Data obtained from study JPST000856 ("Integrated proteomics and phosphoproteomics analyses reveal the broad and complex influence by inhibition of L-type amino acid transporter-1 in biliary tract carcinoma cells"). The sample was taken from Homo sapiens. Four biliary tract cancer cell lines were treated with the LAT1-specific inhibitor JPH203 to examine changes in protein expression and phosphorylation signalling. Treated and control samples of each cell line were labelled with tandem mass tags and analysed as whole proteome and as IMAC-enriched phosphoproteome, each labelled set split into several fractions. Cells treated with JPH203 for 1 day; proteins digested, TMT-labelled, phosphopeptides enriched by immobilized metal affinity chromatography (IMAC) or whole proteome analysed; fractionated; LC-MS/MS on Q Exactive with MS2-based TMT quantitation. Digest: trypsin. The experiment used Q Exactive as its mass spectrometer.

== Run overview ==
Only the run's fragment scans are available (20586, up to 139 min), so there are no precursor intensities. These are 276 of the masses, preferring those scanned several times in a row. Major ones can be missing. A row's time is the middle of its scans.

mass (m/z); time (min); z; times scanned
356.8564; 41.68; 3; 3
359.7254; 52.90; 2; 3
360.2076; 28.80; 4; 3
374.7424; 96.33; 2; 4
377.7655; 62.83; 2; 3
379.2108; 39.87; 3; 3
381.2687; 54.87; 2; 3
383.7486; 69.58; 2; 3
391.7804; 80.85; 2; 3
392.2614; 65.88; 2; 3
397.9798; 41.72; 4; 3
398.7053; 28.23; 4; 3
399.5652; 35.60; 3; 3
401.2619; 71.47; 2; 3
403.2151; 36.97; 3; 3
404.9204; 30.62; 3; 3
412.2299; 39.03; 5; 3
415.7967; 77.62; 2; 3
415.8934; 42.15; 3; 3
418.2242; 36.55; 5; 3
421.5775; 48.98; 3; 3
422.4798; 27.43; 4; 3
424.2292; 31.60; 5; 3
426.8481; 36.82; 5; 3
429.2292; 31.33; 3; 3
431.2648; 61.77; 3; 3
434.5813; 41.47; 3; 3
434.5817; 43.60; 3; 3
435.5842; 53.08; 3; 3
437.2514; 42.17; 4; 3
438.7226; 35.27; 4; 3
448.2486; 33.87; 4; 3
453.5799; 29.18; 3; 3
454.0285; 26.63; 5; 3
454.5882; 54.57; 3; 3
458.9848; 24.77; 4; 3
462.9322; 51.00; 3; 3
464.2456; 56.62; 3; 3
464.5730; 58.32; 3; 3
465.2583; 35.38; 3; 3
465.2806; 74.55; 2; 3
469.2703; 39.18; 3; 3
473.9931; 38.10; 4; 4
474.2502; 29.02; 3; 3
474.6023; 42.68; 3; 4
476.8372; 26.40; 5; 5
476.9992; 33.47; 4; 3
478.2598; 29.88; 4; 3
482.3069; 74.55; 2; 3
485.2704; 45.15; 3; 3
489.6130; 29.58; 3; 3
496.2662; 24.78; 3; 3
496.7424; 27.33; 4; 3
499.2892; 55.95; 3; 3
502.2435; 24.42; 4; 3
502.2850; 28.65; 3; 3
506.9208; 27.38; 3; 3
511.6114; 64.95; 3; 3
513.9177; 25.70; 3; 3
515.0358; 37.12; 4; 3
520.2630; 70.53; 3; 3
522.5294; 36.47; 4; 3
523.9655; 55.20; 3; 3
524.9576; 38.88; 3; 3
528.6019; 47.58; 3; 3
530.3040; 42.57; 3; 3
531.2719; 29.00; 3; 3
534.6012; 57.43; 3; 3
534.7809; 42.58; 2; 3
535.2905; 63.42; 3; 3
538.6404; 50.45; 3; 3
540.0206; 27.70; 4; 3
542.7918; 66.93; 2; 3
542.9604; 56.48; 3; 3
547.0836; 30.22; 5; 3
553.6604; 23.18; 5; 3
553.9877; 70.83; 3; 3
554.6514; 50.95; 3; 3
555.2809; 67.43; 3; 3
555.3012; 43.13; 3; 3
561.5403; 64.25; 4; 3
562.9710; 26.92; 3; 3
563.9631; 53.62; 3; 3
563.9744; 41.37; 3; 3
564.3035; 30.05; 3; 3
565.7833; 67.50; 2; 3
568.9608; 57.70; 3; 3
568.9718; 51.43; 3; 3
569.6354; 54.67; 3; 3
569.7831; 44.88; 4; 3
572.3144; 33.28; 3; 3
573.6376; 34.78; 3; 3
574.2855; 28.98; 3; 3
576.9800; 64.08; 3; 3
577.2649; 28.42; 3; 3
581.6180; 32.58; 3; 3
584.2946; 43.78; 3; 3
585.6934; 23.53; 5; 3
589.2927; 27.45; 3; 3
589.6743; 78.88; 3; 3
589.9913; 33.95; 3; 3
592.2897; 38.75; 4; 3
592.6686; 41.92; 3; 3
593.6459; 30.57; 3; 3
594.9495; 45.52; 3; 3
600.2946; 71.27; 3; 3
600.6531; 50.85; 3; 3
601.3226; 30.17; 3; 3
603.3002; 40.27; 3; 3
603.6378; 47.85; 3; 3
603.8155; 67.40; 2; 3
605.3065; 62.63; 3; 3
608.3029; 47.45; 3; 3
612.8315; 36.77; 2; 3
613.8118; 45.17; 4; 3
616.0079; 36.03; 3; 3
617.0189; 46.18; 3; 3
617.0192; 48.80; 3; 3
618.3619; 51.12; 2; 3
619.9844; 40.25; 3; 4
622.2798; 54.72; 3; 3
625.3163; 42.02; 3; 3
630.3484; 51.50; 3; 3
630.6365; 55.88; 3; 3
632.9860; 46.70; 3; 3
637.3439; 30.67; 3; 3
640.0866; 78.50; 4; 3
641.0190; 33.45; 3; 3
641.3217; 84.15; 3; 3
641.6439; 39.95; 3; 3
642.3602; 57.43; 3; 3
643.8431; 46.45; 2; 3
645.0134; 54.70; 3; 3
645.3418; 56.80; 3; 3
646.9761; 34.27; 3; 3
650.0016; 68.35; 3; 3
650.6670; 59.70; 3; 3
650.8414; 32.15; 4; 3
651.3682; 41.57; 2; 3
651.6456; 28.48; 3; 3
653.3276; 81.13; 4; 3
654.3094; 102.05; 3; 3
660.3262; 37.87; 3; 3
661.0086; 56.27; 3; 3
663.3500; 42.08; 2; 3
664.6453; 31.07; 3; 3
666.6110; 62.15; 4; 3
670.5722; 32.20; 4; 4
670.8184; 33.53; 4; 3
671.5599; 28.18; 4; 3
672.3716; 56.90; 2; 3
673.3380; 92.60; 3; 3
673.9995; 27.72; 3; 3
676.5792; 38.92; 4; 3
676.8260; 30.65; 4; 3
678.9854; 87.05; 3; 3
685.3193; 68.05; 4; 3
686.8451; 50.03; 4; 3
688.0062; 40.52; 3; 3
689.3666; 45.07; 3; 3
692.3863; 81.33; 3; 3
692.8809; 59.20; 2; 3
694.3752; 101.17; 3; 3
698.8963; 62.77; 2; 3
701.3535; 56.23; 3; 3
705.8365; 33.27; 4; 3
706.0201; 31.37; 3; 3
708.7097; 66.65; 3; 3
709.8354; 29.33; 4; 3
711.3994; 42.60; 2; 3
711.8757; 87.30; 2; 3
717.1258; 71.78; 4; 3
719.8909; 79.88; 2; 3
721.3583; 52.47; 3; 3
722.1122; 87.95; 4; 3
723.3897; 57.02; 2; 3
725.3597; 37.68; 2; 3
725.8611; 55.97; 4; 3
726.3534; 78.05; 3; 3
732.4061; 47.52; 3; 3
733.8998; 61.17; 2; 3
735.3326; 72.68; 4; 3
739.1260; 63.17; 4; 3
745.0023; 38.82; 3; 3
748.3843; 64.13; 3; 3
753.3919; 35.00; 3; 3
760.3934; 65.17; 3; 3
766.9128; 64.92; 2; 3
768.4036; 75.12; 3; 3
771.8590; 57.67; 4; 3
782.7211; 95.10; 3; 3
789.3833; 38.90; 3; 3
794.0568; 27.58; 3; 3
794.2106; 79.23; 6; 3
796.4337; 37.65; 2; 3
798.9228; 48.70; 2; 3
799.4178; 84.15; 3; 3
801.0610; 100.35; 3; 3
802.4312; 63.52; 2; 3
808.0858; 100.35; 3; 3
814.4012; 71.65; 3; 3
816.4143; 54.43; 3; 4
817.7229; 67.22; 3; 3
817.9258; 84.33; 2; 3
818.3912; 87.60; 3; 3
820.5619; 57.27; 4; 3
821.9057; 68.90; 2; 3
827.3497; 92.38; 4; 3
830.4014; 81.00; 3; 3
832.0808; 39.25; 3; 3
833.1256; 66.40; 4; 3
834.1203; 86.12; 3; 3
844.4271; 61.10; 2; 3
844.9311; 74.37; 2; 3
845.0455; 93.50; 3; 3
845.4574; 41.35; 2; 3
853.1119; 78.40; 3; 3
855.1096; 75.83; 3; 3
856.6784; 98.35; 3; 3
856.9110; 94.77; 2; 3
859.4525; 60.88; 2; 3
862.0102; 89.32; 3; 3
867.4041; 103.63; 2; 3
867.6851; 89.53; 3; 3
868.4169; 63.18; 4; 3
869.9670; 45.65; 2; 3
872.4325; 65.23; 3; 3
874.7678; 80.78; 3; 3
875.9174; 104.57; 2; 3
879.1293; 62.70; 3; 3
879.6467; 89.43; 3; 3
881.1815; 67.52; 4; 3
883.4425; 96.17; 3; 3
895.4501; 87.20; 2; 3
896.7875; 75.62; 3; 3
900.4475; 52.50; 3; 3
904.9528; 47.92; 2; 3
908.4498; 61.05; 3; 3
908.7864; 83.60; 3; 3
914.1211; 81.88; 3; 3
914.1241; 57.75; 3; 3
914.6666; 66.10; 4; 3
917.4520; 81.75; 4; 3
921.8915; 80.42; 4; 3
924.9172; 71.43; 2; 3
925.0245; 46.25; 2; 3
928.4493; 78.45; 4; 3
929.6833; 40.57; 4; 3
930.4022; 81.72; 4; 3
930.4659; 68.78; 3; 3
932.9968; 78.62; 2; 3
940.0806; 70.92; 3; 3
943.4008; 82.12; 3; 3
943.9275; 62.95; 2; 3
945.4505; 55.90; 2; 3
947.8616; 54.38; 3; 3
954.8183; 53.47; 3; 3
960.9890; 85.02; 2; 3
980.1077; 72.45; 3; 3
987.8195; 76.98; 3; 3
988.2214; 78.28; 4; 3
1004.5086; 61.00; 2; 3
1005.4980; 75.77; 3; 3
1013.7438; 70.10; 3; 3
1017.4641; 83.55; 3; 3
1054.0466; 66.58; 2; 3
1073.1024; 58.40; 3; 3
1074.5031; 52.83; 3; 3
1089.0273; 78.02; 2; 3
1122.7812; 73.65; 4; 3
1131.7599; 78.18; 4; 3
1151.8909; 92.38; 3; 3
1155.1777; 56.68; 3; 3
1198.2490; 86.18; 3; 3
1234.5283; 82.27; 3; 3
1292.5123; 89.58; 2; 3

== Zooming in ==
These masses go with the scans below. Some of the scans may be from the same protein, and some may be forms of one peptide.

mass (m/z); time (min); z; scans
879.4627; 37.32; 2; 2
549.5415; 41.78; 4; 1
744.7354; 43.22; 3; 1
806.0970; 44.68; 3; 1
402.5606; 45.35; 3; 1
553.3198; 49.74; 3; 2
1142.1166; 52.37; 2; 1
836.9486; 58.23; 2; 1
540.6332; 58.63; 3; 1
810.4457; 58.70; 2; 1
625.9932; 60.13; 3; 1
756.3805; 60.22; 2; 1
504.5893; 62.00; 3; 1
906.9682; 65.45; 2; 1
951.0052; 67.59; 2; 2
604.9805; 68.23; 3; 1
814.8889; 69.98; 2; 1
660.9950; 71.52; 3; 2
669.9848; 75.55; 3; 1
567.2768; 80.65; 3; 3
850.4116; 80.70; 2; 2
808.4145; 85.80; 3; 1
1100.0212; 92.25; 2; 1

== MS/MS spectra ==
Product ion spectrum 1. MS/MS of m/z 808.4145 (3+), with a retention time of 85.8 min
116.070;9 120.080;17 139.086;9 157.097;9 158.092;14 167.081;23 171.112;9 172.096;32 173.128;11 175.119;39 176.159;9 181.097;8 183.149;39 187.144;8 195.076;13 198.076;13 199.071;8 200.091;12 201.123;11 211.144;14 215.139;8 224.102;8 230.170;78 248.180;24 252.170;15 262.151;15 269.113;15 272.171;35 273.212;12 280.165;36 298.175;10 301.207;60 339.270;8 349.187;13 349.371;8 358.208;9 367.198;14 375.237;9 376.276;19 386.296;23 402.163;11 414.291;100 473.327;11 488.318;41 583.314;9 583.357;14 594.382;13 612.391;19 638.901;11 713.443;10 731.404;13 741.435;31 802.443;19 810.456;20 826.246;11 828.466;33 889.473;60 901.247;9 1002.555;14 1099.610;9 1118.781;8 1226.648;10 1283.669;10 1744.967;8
Best hit: (+229.16)-AIPTESITDS(+79.97)PISAQDLLSR
Match confidence: very likely
Could also be: (+229.16)-AIPTESIT(+79.97)DSPISAQDLLSR (long shot)
Fragment annotation, taking the likeliest candidate:
158.092	y1-NH3
173.128	internal SI-CO
175.119	y1
183.149	internal IP-CO
187.144	internal IT-CO
201.123	internal SI
211.144	internal IP
215.139	internal IT
230.170	whole tag
262.151	y2
273.212	a1
280.165	internal PIS-H2O
298.175	internal PIS
301.207	b1
358.208	y3-NH3
375.237	y3
386.296	a2
402.163	internal SAQD
414.291	b2
488.318	y4
594.382	b4-H2O
612.391	b4
713.443	a5
731.404	y6
741.435	b5
802.443	y7
810.456	b6-H2O
828.466	b6
889.473	y8
1002.555	y9
1099.610	y10
1226.648	b10-H3PO4
1283.669	y12-H3PO4

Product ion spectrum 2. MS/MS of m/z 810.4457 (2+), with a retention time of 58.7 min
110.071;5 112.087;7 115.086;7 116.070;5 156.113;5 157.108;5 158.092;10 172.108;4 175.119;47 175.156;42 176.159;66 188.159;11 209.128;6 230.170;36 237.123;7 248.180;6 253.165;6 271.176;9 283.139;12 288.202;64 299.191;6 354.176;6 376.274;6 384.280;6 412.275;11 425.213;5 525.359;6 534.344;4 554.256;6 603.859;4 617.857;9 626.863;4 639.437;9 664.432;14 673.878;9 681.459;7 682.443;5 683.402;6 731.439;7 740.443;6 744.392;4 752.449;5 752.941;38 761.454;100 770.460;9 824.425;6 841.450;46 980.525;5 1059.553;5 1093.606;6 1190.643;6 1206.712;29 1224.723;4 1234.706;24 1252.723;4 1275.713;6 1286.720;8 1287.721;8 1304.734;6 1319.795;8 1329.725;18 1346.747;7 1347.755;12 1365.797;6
Best hit: (+229.16)-S(+79.97)LLRPGQAAELR
Match confidence: near certain
Fragment annotation:
112.087	Imm-R-NH3
157.108	y1-H2O
158.092	y1-NH3
175.119	y1
230.170	whole tag
271.176	y2-NH3
283.139	internal PGQ
288.202	y2
354.176	internal PGQA
412.275	b2-H3PO4
425.213	internal PGQAA
525.359	b3-H3PO4
554.256	internal PGQAAE
603.859	y11-NH3(2+)
617.857	b10-H3PO4(2+)
681.459	b4-H3PO4
744.392	y7
761.454	parent-H3PO4(2+)
824.425	y8-NH3
841.450	y8
980.525	y9-NH3
1093.606	y10-NH3
1206.712	y11-NH3
1234.706	b10-H3PO4

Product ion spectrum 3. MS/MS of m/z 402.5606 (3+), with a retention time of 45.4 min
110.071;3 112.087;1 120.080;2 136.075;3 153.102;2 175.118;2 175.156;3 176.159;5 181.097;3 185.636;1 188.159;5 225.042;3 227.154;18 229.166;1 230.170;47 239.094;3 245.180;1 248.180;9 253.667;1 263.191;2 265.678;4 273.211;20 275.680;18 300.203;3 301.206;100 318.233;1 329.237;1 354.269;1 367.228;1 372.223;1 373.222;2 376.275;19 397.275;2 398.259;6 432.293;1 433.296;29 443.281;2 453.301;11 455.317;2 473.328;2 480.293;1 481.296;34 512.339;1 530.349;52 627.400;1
Best hit: (+229.16)-APT(+79.97)PPGK(+229.16)
Match confidence: near certain
Fragment annotation:
230.170	whole tag
265.678	y3(2+)
273.211	a1
301.206	b1
376.275	y1
398.259	b2
433.296	y2
481.296	b3-H3PO4
512.339	y3-H2O
530.349	y3
627.400	y4

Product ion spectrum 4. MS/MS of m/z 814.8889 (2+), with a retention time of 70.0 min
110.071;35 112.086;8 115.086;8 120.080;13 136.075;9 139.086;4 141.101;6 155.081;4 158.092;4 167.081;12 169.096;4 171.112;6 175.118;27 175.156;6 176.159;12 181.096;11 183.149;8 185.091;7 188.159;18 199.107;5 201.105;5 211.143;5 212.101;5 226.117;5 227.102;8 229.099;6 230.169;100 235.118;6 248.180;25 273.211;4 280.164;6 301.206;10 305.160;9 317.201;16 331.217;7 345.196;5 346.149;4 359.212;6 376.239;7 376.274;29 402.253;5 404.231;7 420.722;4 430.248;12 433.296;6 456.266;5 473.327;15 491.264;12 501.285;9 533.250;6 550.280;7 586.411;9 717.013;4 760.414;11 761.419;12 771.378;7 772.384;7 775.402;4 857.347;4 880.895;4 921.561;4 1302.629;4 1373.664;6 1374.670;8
Best hit: (+229.16)-SSSPNS(+79.97)PLPMFR
Match confidence: very likely
Could also be: (+229.16)-SSS(+79.97)PNSPLPMFR (long shot)
Fragment annotation, taking the likeliest candidate:
112.086	Imm-R-NH3
120.080	Imm-F
158.092	y1-NH3
175.118	y1
230.169	whole tag
305.160	y2-NH3
317.201	b1
376.239	a2
404.231	b2
491.264	b3
533.250	y4-NH3
550.280	y4
760.414	y6
771.378	b6-H3PO4

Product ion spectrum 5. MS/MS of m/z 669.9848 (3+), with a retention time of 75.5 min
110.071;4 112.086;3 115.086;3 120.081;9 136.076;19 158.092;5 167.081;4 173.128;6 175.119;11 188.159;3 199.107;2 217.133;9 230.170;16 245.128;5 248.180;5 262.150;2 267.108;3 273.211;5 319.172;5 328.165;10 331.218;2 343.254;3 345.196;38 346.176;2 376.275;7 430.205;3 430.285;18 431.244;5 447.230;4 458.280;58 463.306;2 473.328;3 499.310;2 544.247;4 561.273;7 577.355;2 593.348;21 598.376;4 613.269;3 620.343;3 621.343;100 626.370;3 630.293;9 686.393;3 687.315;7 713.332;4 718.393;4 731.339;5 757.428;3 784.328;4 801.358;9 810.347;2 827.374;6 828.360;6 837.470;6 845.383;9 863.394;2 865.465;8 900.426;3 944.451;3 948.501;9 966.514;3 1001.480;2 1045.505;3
Best hit: (+229.16)-DLYPFTVNTS(+79.97)NQGSR
Match confidence: very likely
Could also be: (+229.16)-DLYPFTVNT(+79.97)SNQGSR (long shot)
Fragment annotation, taking the likeliest candidate:
112.086	Imm-R-NH3
120.081	Imm-F
136.076	Imm-Y
158.092	y1-NH3
175.119	y1
217.133	internal PF-CO
230.170	whole tag
245.128	internal PF
262.150	y2
319.172	y3
328.165	internal PFT-H2O
345.196	b1
346.176	internal PFT
430.205	y4-NH3
430.285	a2
447.230	y4
458.280	b2
544.247	y5-NH3
561.273	y5
593.348	a3
621.343	b3
630.293	y6-H3PO4
718.393	b4
731.339	y7-H3PO4
837.470	a5
845.383	y8-H3PO4
865.465	b5
944.451	y9-H3PO4
948.501	b6-H2O
966.514	b6
1045.505	y10-H3PO4

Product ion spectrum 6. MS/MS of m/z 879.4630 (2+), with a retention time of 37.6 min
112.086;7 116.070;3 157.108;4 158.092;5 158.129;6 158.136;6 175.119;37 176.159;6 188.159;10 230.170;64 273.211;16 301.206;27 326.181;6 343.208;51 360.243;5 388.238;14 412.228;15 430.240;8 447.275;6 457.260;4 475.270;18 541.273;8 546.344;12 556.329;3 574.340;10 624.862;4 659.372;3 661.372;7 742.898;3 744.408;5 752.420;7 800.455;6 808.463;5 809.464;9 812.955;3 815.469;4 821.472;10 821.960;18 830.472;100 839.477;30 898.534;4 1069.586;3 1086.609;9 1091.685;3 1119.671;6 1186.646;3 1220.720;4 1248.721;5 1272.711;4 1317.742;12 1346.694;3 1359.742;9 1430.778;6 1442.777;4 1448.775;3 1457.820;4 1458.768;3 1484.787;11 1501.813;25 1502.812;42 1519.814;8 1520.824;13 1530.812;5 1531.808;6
Best hit: (+229.16)-ASSVSTK(+229.16)ES(+79.97)PAR
Match confidence: near certain
Fragment annotation:
112.086	Imm-R-NH3
157.108	y1-H2O
158.092	y1-NH3
175.119	y1
230.170	whole tag
273.211	a1
301.206	b1
326.181	y3-NH3
343.208	y3
360.243	a2
388.238	b2
412.228	y4-H3PO4
447.275	a3
457.260	b3-H2O
475.270	b3
541.273	y5-H3PO4
546.344	a4
556.329	b4-H2O
574.340	b4
624.862	b8(2+)
659.372	b9-H3PO4(2+)
661.372	b5
744.408	b6-H2O
830.472	parent-H3PO4(2+)
898.534	y6-H3PO4
1086.609	y8-H3PO4
1091.685	a7
1119.671	b7
1220.720	a8
1248.721	b8
1272.711	y10-H3PO4
1317.742	b9-H3PO4
1359.742	y11-H3PO4

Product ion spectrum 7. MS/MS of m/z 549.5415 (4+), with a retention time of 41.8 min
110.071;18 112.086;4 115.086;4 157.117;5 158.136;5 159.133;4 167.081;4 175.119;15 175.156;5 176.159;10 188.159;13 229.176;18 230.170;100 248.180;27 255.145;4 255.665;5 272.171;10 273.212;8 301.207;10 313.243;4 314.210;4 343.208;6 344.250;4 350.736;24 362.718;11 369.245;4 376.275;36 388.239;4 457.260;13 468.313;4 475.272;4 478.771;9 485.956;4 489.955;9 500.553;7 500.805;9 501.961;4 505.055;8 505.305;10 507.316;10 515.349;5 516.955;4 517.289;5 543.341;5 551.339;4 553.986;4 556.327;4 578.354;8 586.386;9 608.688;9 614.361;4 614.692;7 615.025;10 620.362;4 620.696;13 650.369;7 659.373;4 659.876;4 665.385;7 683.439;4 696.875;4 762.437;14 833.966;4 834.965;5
Best hit: (+229.16)-ASSVS(+79.97)TK(+229.16)ES(+79.97)PARK(+229.16)
Match confidence: toss-up
Could also be: (+229.16)-ASSVST(+79.97)K(+229.16)ES(+79.97)PARK(+229.16) (long shot); (+229.16)-ASS(+79.97)VSTK(+229.16)ES(+79.97)PARK(+229.16) (long shot)
Fragment annotation, taking the likeliest candidate:
112.086	Imm-R-NH3
230.170	whole tag
273.212	a1
301.207	b1
350.736	y4(2+)
376.275	y1
388.239	b2
457.260	b3-H2O
475.272	b3
515.349	y2-NH3
551.339	b7-H3PO4(2+)
556.327	b4-H2O
586.386	y3-NH3
683.439	y4-NH3

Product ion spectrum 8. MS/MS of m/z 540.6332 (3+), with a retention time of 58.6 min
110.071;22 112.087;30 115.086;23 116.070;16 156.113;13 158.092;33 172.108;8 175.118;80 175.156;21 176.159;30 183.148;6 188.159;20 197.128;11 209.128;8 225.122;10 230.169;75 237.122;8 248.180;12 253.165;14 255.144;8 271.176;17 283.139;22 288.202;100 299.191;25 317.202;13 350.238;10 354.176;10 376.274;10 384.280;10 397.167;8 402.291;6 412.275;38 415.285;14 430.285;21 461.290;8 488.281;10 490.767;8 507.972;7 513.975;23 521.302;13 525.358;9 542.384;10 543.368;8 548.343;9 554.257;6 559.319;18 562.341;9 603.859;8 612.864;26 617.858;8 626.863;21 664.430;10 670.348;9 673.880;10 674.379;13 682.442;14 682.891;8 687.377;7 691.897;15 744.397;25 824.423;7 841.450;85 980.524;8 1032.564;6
The same neutral mass as scan 2, at another charge and at about the same time. Recurring here: that scan's y1, y2, y7 and y8.
Best hit: (+229.16)-S(+79.97)LLRPGQAAELR
Match confidence: near certain
Fragment annotation:
112.087	Imm-R-NH3
158.092	y1-NH3
175.118	y1
209.128	y3(2+)
230.169	whole tag
271.176	y2-NH3
283.139	internal PGQ
288.202	y2
354.176	internal PGQA
397.167	b1
412.275	b2-H3PO4
488.281	y4
490.767	y9-NH3(2+)
507.972	parent-H3PO4(3+)
525.358	b3-H3PO4
554.257	internal PGQAAE
559.319	y5
617.858	b10-H3PO4(2+)
670.348	y6-NH3
687.377	y6
744.397	y7
824.423	y8-NH3
841.450	y8
980.524	y9-NH3

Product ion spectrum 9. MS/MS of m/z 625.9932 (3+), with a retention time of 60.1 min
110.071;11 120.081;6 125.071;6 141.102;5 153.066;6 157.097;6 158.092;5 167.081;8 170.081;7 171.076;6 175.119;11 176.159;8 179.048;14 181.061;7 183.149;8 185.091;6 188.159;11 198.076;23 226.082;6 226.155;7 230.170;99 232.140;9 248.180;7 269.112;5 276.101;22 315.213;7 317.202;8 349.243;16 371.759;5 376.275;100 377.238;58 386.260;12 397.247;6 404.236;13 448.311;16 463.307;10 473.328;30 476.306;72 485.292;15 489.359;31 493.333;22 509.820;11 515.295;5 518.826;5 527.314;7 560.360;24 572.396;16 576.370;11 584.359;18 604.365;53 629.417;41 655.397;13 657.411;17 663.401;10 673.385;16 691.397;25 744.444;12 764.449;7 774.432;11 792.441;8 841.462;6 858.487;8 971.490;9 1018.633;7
Best hit: (+229.16)-FVQSTQNN(+0.98)GT(+79.97)LK(+229.16)
Match confidence: very likely
Fragment annotation:
120.081	Imm-F
230.170	whole tag
315.213	y4-H3PO4(2+)
349.243	a1
376.275	y1
377.238	b1
448.311	a2
476.306	b2
489.359	y2
572.396	y3-H3PO4
576.370	a3
604.365	b3
629.417	y4-H3PO4
663.401	a4
673.385	b4-H2O
691.397	b4
744.444	y5-H3PO4
764.449	a5
774.432	b5-H2O
792.441	b5
858.487	y6-H3PO4

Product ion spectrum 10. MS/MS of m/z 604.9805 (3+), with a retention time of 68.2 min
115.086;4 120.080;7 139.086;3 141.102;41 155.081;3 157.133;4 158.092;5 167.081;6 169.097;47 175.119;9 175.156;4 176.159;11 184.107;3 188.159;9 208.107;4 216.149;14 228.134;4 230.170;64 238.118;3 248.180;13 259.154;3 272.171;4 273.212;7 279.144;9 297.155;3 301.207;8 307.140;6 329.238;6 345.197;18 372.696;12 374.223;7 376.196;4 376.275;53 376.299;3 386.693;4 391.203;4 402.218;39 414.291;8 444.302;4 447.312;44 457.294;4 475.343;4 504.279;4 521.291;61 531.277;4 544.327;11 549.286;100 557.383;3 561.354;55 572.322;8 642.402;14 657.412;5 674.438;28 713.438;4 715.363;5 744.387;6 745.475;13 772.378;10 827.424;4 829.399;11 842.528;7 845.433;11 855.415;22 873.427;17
Best hit: (+229.16)-DGFPS(+79.97)GTPALNAK(+229.16)
Match confidence: likely
Could also be: (+229.16)-DGFPSGT(+79.97)PALNAK(+229.16) (long shot)
Fragment annotation, taking the likeliest candidate:
120.080	Imm-F
141.102	internal PA-CO
169.097	internal PA
228.134	internal LN
230.170	whole tag
345.197	b1
374.223	a2
376.275	y1
402.218	b2
447.312	y2
521.291	a3
531.277	b3-H2O
544.327	y3-NH3
549.286	b3
561.354	y3
572.322	parent-H3PO4(3+)
657.412	y4-NH3
674.438	y4
715.363	b5-H3PO4
745.475	y5
772.378	b6-H3PO4
842.528	y6
873.427	b7-H3PO4

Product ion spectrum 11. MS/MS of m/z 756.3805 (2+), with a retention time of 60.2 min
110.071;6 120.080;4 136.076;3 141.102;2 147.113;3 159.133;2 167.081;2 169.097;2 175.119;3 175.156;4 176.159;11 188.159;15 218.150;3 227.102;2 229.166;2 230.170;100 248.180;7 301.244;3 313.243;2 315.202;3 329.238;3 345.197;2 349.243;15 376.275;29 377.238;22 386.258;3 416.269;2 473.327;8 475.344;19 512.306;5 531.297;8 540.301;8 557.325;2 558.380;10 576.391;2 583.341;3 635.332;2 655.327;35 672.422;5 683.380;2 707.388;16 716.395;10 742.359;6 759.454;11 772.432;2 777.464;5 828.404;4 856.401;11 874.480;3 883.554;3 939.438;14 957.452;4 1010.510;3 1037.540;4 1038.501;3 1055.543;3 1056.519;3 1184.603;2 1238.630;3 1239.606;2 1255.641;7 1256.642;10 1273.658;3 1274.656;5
Best hit: (+229.16)-FYDSNT(+79.97)VK(+229.16)
Match confidence: near certain
Fragment annotation:
120.080	Imm-F
136.076	Imm-Y
230.170	whole tag
349.243	a1
376.275	y1
377.238	b1
475.344	y2
512.306	a2
540.301	b2
558.380	y3-H3PO4
655.327	b3
672.422	y4-H3PO4
707.388	parent-H3PO4(2+)
742.359	b4
759.454	y5-H3PO4
828.404	a5
856.401	b5
874.480	y6-H3PO4
939.438	b6-H3PO4
1037.540	y7-H3PO4
1038.501	b7-H3PO4

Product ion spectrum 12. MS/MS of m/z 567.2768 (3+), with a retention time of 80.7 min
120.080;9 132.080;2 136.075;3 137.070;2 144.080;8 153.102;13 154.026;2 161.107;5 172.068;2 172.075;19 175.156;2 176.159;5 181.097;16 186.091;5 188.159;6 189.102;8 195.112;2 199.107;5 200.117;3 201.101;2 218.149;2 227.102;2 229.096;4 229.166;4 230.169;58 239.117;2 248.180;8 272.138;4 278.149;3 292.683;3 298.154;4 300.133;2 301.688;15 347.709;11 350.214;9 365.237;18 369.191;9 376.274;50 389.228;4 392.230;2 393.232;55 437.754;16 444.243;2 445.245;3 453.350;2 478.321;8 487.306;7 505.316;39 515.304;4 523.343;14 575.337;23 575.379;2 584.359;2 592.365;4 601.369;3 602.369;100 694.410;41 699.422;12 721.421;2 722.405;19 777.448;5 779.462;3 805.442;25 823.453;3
Best hit: (+229.16)-YLS(+79.97)FT(+79.97)PPEK(+229.16)
Match confidence: near certain
Fragment annotation:
120.080	Imm-F
136.075	Imm-Y
195.112	internal PP
199.107	internal PE-CO
227.102	internal PE
230.169	whole tag
292.683	y3-H2O(2+)
301.688	y3(2+)
350.214	y4(2+)
365.237	a1
376.274	y1
393.232	b1
478.321	a2
487.306	y2-H2O
505.316	y2
575.337	b3-H3PO4
584.359	y3-H2O
602.369	y3
699.422	y4
722.405	b4-H3PO4

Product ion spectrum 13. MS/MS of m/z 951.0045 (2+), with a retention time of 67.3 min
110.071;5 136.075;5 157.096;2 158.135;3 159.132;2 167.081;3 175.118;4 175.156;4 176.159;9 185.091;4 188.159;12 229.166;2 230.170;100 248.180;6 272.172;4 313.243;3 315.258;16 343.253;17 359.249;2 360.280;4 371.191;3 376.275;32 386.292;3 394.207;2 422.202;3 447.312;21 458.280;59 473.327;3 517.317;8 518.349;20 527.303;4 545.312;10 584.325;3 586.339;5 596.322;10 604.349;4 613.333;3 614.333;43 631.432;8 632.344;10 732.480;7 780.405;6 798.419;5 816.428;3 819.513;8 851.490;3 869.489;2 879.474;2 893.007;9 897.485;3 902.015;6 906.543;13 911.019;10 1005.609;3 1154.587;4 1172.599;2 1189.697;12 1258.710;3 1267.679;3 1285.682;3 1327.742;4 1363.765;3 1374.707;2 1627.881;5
Best hit: (+229.16)-LDSS(+79.97)PSVSSTLAAK(+229.16)
Match confidence: very likely
Could also be: (+229.16)-LDSSPS(+79.97)VSSTLAAK(+229.16) (long shot)
Fragment annotation, taking the likeliest candidate:
157.096	internal PS-CO
167.081	internal PS-H2O
185.091	internal PS
230.170	whole tag
315.258	a1
343.253	b1
359.249	y1-NH3
371.191	internal PSVS
376.275	y1
447.312	y2
458.280	b2
517.317	a3
518.349	y3
527.303	b3-H2O
545.312	b3
614.333	b4-H3PO4
631.432	y4
732.480	y5
798.419	b6-H3PO4
819.513	y6
897.485	b7-H3PO4
902.015	parent-H3PO4(2+)
906.543	y7
1005.609	y8
1172.599	b10-H3PO4
1189.697	y10
1258.710	y11-H3PO4
1285.682	b11-H3PO4

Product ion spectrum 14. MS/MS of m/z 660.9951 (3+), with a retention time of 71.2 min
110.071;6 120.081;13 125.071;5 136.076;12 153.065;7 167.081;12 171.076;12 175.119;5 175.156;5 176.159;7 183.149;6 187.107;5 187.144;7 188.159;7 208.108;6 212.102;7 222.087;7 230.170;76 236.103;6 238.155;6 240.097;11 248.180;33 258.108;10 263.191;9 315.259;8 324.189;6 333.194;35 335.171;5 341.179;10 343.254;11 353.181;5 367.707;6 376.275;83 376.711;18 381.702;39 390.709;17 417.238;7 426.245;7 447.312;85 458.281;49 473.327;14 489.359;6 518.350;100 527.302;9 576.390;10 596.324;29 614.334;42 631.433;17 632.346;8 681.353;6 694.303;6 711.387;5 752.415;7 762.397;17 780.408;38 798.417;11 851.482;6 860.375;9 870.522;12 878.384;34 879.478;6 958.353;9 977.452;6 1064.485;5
Best hit: (+229.16)-LDSS(+79.97)PSVS(+79.97)STLAAK(+229.16)
Match confidence: toss-up
Could also be: (+229.16)-LDSS(+79.97)PS(+79.97)VSSTLAAK(+229.16) (long shot); (+229.16)-LDS(+79.97)SPSVS(+79.97)STLAAK(+229.16) (long shot); (+229.16)-LDSS(+79.97)PSVSS(+79.97)TLAAK(+229.16) (long shot)
Fragment annotation, taking the likeliest candidate:
187.107	internal SV
230.170	whole tag
315.259	a1
343.254	b1
376.275	y1
447.312	y2
458.281	b2
518.350	y3
527.302	b3-H2O
614.334	b4-H3PO4
631.433	y4
694.303	b4-H2O
711.387	b5-H3PO4
798.417	b6-H3PO4
878.384	b6-H2O
977.452	b7-H2O
1064.485	b8-H3PO4

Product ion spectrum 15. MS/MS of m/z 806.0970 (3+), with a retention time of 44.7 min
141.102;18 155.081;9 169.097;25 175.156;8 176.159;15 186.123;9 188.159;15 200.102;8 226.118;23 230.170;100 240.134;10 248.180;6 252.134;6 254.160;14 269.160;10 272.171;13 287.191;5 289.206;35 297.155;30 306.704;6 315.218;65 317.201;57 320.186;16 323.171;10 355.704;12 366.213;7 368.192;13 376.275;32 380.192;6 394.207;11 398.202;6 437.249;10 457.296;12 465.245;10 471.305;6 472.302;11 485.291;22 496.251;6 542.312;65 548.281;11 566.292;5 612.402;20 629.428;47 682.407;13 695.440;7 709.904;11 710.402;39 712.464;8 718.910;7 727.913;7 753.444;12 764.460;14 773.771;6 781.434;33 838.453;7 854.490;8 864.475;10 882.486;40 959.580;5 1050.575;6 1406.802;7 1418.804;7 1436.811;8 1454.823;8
Best hit: (+229.16)-SPAGPAATPAQAQAAST(+79.97)PRK(+229.16)
Match confidence: near certain
Fragment annotation:
141.102	internal PA-CO
155.081	internal GP
169.097	internal PA
200.102	internal AQ
226.118	internal PAG
230.170	whole tag
240.134	internal PAA
254.160	internal PR
289.206	a1
297.155	internal PAQ
306.704	y3-NH3(2+)
315.218	y3(2+)
317.201	b1
323.171	internal PAGP
368.192	internal PAQA
376.275	y1
394.207	internal PAGPA
398.202	internal TPAQ
457.296	a3
465.245	internal PAGPAA
485.291	b3
496.251	internal PAQAQ
542.312	b4
612.402	y3-NH3
629.428	y3
682.407	a6
710.402	b6
712.464	y4-H3PO4
718.910	y12-H3PO4(2+)
753.444	a7
781.434	b7
854.490	a8
864.475	b8-H2O
882.486	b8
1050.575	b10
1436.811	y12-H3PO4

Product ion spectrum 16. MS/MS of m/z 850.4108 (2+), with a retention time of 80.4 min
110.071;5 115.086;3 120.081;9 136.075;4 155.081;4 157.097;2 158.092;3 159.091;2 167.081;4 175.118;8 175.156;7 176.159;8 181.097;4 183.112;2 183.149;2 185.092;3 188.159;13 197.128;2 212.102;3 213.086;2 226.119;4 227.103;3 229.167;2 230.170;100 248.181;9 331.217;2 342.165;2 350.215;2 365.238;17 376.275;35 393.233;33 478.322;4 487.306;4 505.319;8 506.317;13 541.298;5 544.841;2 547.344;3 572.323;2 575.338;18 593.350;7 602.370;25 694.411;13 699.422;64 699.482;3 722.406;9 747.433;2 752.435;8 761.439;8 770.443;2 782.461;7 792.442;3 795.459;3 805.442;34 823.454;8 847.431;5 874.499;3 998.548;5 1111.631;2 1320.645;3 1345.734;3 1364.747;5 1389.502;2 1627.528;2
Same neutral mass as scan 12, at another charge and at about the same time. The peaks in common include that scan's b1, y1, y2, y3, y4 and y4(2+).
Best hit: (+229.16)-YLS(+79.97)FT(+79.97)PPEK(+229.16)
Match confidence: near certain
Fragment annotation:
120.081	Imm-F
136.075	Imm-Y
227.103	internal PE
230.170	whole tag
350.215	y4(2+)
365.238	a1
376.275	y1
393.233	b1
478.322	a2
487.306	y2-H2O
505.319	y2
506.317	b2
575.338	b3-H3PO4
602.370	y3
699.422	y4
722.406	b4-H3PO4
782.461	y5-H3PO4

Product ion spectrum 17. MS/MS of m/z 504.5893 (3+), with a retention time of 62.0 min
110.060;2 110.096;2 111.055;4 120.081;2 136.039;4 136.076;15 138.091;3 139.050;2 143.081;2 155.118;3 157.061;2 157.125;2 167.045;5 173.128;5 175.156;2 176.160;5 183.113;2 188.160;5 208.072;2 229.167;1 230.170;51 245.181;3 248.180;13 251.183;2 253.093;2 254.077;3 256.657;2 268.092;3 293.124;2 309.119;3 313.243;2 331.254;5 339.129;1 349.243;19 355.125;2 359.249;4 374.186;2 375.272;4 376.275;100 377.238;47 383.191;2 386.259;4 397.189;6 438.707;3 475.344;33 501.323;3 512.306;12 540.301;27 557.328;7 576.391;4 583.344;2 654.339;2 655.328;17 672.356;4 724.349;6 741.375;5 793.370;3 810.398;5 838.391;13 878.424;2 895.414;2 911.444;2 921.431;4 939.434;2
The same neutral mass as scan 11, in a different charge state, but 2 min later. A modification may sit on another residue here, which would move the fragments between the two sites. Shared peaks include scan 11's b1, b2, b3, y1 and y2.
Best hit: (+229.16)-FYDS(+79.97)NTVK(+229.16)
Match confidence: near certain
Fragment annotation:
120.081	Imm-F
136.076	Imm-Y
230.170	whole tag
349.243	a1
359.249	y1-NH3
376.275	y1
377.238	b1
475.344	y2
512.306	a2
540.301	b2
576.391	y3
655.328	b3
724.349	b4-H3PO4
838.391	b5-H3PO4
939.434	b6-H3PO4

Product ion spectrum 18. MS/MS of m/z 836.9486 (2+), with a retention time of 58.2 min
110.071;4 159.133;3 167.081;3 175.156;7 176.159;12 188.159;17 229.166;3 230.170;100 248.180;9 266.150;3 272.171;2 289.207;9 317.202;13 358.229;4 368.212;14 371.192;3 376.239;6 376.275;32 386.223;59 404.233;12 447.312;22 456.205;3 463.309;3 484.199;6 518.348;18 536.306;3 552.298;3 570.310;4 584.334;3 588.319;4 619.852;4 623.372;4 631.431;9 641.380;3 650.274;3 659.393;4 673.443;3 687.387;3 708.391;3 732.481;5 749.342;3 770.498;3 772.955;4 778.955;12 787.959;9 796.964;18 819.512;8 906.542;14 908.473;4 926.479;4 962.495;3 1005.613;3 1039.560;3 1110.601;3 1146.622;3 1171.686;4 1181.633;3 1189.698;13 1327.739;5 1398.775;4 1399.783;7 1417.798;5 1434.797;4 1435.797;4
Against scan 13, the neutral mass is about 228.11 Da lighter. Shared peaks include that scan's y2, y3, y4, y5, y6, y7, y8 and y10. Moved by the same mass: that scan's b3 to 317.202 (b1 here).
Best hit: (+229.16)-SS(+79.97)PSVSSTLAAK(+229.16)
Match confidence: near certain
Fragment annotation:
230.170	whole tag
289.207	a1
317.202	b1
371.192	internal PSVS
376.275	y1
386.223	b2-H3PO4
447.312	y2
456.205	a2
484.199	b2
518.348	y3
570.310	b4-H3PO4
631.431	y4
650.274	b4-H2O
732.481	y5
749.342	b5-H2O
787.959	parent-H3PO4(2+)
819.512	y6
906.542	y7
1005.613	y8
1171.686	y10-H2O
1189.698	y10

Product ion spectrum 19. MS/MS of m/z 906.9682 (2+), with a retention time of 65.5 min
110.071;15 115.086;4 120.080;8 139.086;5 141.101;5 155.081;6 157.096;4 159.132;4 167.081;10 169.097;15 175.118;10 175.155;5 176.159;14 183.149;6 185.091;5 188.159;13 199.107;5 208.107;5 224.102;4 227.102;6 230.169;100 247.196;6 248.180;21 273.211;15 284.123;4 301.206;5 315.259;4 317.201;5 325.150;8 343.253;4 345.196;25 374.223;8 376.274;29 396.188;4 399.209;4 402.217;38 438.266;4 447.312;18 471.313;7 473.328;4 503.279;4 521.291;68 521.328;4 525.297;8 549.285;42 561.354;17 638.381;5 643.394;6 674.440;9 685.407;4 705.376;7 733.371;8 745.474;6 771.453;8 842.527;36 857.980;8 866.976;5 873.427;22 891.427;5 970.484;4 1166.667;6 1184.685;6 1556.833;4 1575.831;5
Best hit: (+229.16)-DGFPSGT(+79.97)PALNAK(+229.16)
Match confidence: very likely
Fragment annotation:
120.080	Imm-F
141.101	internal PA-CO
157.096	internal PS-CO
167.081	internal PS-H2O
169.097	internal PA
185.091	internal PS
230.169	whole tag
317.201	a1
345.196	b1
374.223	a2
376.274	y1
402.217	b2
447.312	y2
521.291	a3
549.285	b3
561.354	y3
674.440	y4
705.376	a5
733.371	b5
745.474	y5
842.527	y6
857.980	parent-H3PO4(2+)
873.427	b7-H3PO4
970.484	b8-H3PO4
1166.667	y10-H3PO4

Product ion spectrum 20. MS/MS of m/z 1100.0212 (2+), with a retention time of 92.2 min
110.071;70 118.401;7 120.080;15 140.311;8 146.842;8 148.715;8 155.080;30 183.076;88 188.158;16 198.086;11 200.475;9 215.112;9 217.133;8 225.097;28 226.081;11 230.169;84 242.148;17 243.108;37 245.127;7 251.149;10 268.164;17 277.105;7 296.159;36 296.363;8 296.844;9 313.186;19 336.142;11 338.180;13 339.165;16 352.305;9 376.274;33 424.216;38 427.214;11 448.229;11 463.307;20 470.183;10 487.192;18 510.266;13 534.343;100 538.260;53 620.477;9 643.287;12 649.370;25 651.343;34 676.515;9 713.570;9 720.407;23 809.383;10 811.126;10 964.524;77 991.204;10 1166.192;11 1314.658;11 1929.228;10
Best hit: (+42.01)-S(+79.97)AIQNLHSFDPFADASK(+229.16)
Match confidence: near certain
Fragment annotation:
110.071	Imm-H
120.080	Imm-F
183.076	b2-H3PO4
215.112	internal QN-CO
217.133	internal PF-CO
225.097	internal HS
230.169	whole tag
242.148	internal IQ
243.108	internal QN
245.127	internal PF
251.149	internal LH
296.159	b3-H3PO4
313.186	internal AIQ
338.180	internal LHS
376.274	y1
424.216	b4-H3PO4
463.307	y2
487.192	internal HSFD
534.343	y3
538.260	b5-H3PO4
649.370	y4
651.343	b6-H3PO4
720.407	y5
964.524	y7

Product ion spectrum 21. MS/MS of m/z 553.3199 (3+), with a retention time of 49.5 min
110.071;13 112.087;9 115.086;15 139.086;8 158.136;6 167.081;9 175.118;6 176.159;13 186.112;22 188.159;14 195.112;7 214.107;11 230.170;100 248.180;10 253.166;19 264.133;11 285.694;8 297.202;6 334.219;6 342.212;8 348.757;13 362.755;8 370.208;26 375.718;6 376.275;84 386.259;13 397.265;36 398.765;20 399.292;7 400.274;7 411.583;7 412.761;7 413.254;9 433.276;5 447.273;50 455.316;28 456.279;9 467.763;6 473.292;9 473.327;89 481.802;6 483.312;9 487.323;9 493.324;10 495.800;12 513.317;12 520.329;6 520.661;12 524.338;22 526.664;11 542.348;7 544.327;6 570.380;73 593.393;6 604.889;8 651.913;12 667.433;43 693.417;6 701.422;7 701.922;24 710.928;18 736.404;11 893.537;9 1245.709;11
Best hit: (+229.16)-VVALDPS(+79.97)PPPK(+229.16)
Match confidence: likely
Fragment annotation:
230.170	whole tag
285.694	y3(2+)
334.219	y4(2+)
376.275	y1
455.316	y2-H2O
473.327	y2
520.661	parent-H3PO4(3+)
570.380	y3
667.433	y4

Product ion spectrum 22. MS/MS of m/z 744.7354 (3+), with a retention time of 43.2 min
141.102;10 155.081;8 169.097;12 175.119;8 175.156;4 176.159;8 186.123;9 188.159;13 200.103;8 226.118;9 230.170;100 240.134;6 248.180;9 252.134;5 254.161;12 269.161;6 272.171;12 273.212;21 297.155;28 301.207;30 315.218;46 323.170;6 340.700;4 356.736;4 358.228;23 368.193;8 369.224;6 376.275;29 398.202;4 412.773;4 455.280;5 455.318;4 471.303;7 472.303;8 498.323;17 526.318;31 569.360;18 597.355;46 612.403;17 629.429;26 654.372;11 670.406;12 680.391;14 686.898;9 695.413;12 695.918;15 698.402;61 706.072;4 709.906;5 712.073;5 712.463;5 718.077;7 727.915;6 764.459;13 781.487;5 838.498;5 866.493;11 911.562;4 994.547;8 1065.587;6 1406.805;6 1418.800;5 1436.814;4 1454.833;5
Against scan 15, this peptide measures about 184.08 Da lighter. Shared peaks include scan 15's y1, y3 and y3(2+). Moved by the same mass: that scan's b3 to 301.207 (b1 here), b4 to 358.228 (b2 here), b6 to 526.318 (b4 here), b7 to 597.355 (b5 here), b8 to 698.402 (b6 here).
Best hit: (+229.16)-AGPAATPAQAQAAST(+79.97)PRK(+229.16)
Match confidence: very likely
Fragment annotation:
141.102	internal PA-CO
155.081	internal GP
169.097	internal PA
200.103	internal AQ
226.118	internal GPA
230.170	whole tag
240.134	internal PAA
254.161	internal PR
273.212	a1
297.155	internal PAQ
301.207	b1
315.218	y3(2+)
356.736	y4-H3PO4(2+)
358.228	b2
368.193	internal PAQA
376.275	y1
398.202	internal TPAQ
455.280	b3
498.323	a4
526.318	b4
569.360	a5
597.355	b5
612.403	y3-NH3
629.429	y3
670.406	a6
680.391	b6-H2O
698.402	b6
712.073	parent-H3PO4(3+)
712.463	y4-H3PO4
838.498	a8
866.493	b8
994.547	b9
1065.587	b10
1436.814	y12-H3PO4

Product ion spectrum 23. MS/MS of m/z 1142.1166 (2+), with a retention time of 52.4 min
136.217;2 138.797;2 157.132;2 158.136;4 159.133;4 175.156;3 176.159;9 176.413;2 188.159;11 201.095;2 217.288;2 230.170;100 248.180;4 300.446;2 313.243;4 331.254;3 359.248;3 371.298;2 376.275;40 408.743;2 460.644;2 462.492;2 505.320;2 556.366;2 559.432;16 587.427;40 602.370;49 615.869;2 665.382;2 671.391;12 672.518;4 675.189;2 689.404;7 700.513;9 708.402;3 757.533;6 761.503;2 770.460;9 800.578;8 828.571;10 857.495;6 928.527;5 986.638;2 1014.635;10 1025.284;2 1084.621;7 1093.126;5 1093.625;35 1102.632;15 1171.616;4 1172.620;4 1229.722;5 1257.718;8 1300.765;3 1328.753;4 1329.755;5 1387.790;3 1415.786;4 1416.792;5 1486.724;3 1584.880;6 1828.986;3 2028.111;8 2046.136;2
Best hit: (+229.16)-K(+229.16)LGAGEGGEASVS(+79.97)PEK(+229.16)
Match confidence: near certain
Fragment annotation:
230.170	whole tag
359.248	y1-NH3
376.275	y1
505.320	y2
559.432	a1
587.427	b1
602.370	y3
671.391	y4-H3PO4
672.518	a2
700.513	b2
708.402	b11(2+)
757.533	b3
770.460	y5-H3PO4
800.578	a4
828.571	b4
857.495	y6-H3PO4
928.527	y7-H3PO4
986.638	a6
1014.635	b6
1093.126	parent-H3PO4(2+)
1171.616	y10-H3PO4
1172.620	y10-H3PO4 M+1
1229.722	a9
1257.718	b9
1300.765	a10
1328.753	b10
1329.755	b10 M+1
1387.790	a11
1415.786	b11
1416.792	b11 M+1

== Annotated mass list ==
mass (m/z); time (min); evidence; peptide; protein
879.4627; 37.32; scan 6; (+229.16)-ASSVSTK(+229.16)ES(+79.97)PAR; TCOF1
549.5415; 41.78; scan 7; (+229.16)-ASSVS(+79.97)TK(+229.16)ES(+79.97)PARK(+229.16) (site uncertain); TCOF1
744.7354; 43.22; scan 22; (+229.16)-AGPAATPAQAQAAST(+79.97)PRK(+229.16); TCOF1
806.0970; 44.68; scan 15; (+229.16)-SPAGPAATPAQAQAAST(+79.97)PRK(+229.16); TCOF1
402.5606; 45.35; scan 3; (+229.16)-APT(+79.97)PPGK(+229.16); TCOF1 (or a close relative)
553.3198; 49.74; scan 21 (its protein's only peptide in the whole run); (+229.16)-VVALDPS(+79.97)PPPK(+229.16) (uncertain); CDH4, if the peptide is right (rests on one peptide)
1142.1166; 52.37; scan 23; (+229.16)-K(+229.16)LGAGEGGEASVS(+79.97)PEK(+229.16); TCOF1
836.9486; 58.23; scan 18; (+229.16)-SS(+79.97)PSVSSTLAAK(+229.16); TCOF1
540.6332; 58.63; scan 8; (+229.16)-S(+79.97)LLRPGQAAELR; DOCK10
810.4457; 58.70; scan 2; (+229.16)-S(+79.97)LLRPGQAAELR; DOCK10
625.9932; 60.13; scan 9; (+229.16)-FVQSTQNN(+0.98)GT(+79.97)LK(+229.16); DOCK10
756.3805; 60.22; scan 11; (+229.16)-FYDSNT(+79.97)VK(+229.16); PAK2
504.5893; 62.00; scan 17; (+229.16)-FYDS(+79.97)NTVK(+229.16); PAK2
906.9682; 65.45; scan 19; (+229.16)-DGFPSGT(+79.97)PALNAK(+229.16); PAK2
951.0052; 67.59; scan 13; (+229.16)-LDSS(+79.97)PSVSSTLAAK(+229.16) (site uncertain); TCOF1
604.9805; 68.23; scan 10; (+229.16)-DGFPS(+79.97)GTPALNAK(+229.16) (site uncertain); PAK2
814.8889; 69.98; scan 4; (+229.16)-SSSPNS(+79.97)PLPMFR (site uncertain); DENND4A
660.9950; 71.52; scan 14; (+229.16)-LDSS(+79.97)PSVS(+79.97)STLAAK(+229.16) (site uncertain); TCOF1
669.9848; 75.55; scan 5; (+229.16)-DLYPFTVNTS(+79.97)NQGSR (site uncertain); DOCK10
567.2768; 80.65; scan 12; (+229.16)-YLS(+79.97)FT(+79.97)PPEK(+229.16); PAK2
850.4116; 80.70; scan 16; (+229.16)-YLS(+79.97)FT(+79.97)PPEK(+229.16); PAK2
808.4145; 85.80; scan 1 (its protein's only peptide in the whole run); (+229.16)-AIPTESITDS(+79.97)PISAQDLLSR (site uncertain); ZNF282 (rests on one peptide)
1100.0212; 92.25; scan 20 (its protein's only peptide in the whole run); (+42.01)-S(+79.97)AIQNLHSFDPFADASK(+229.16); EIF1 (rests on one peptide)

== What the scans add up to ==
- Scans 2, 5, 8 and 9: 3 peptides of Dedicator of cytokinesis protein 10 (DOCK10, Q96BY6). These scans cover residues 12-23, 1223-1237 and 1397-1408 of its 2186 residues.
- Scans 3, 6, 7, 13, 14, 15, 18, 22 and 23: 8 peptides of Treacle protein (TCOF1, Q13428). These scans cover residues 225-237, 912-918, 967-986, 1225-1238 and 1366-1381 of its 1488 residues. 1 of the peptides could also come from a close relative.
- Scans 10, 11, 12, 16, 17 and 19: 3 peptides of Serine/threonine-protein kinase PAK 2 (PAK2, Q13177). These scans cover residues 129-136 and 139-160 of its 524 residues.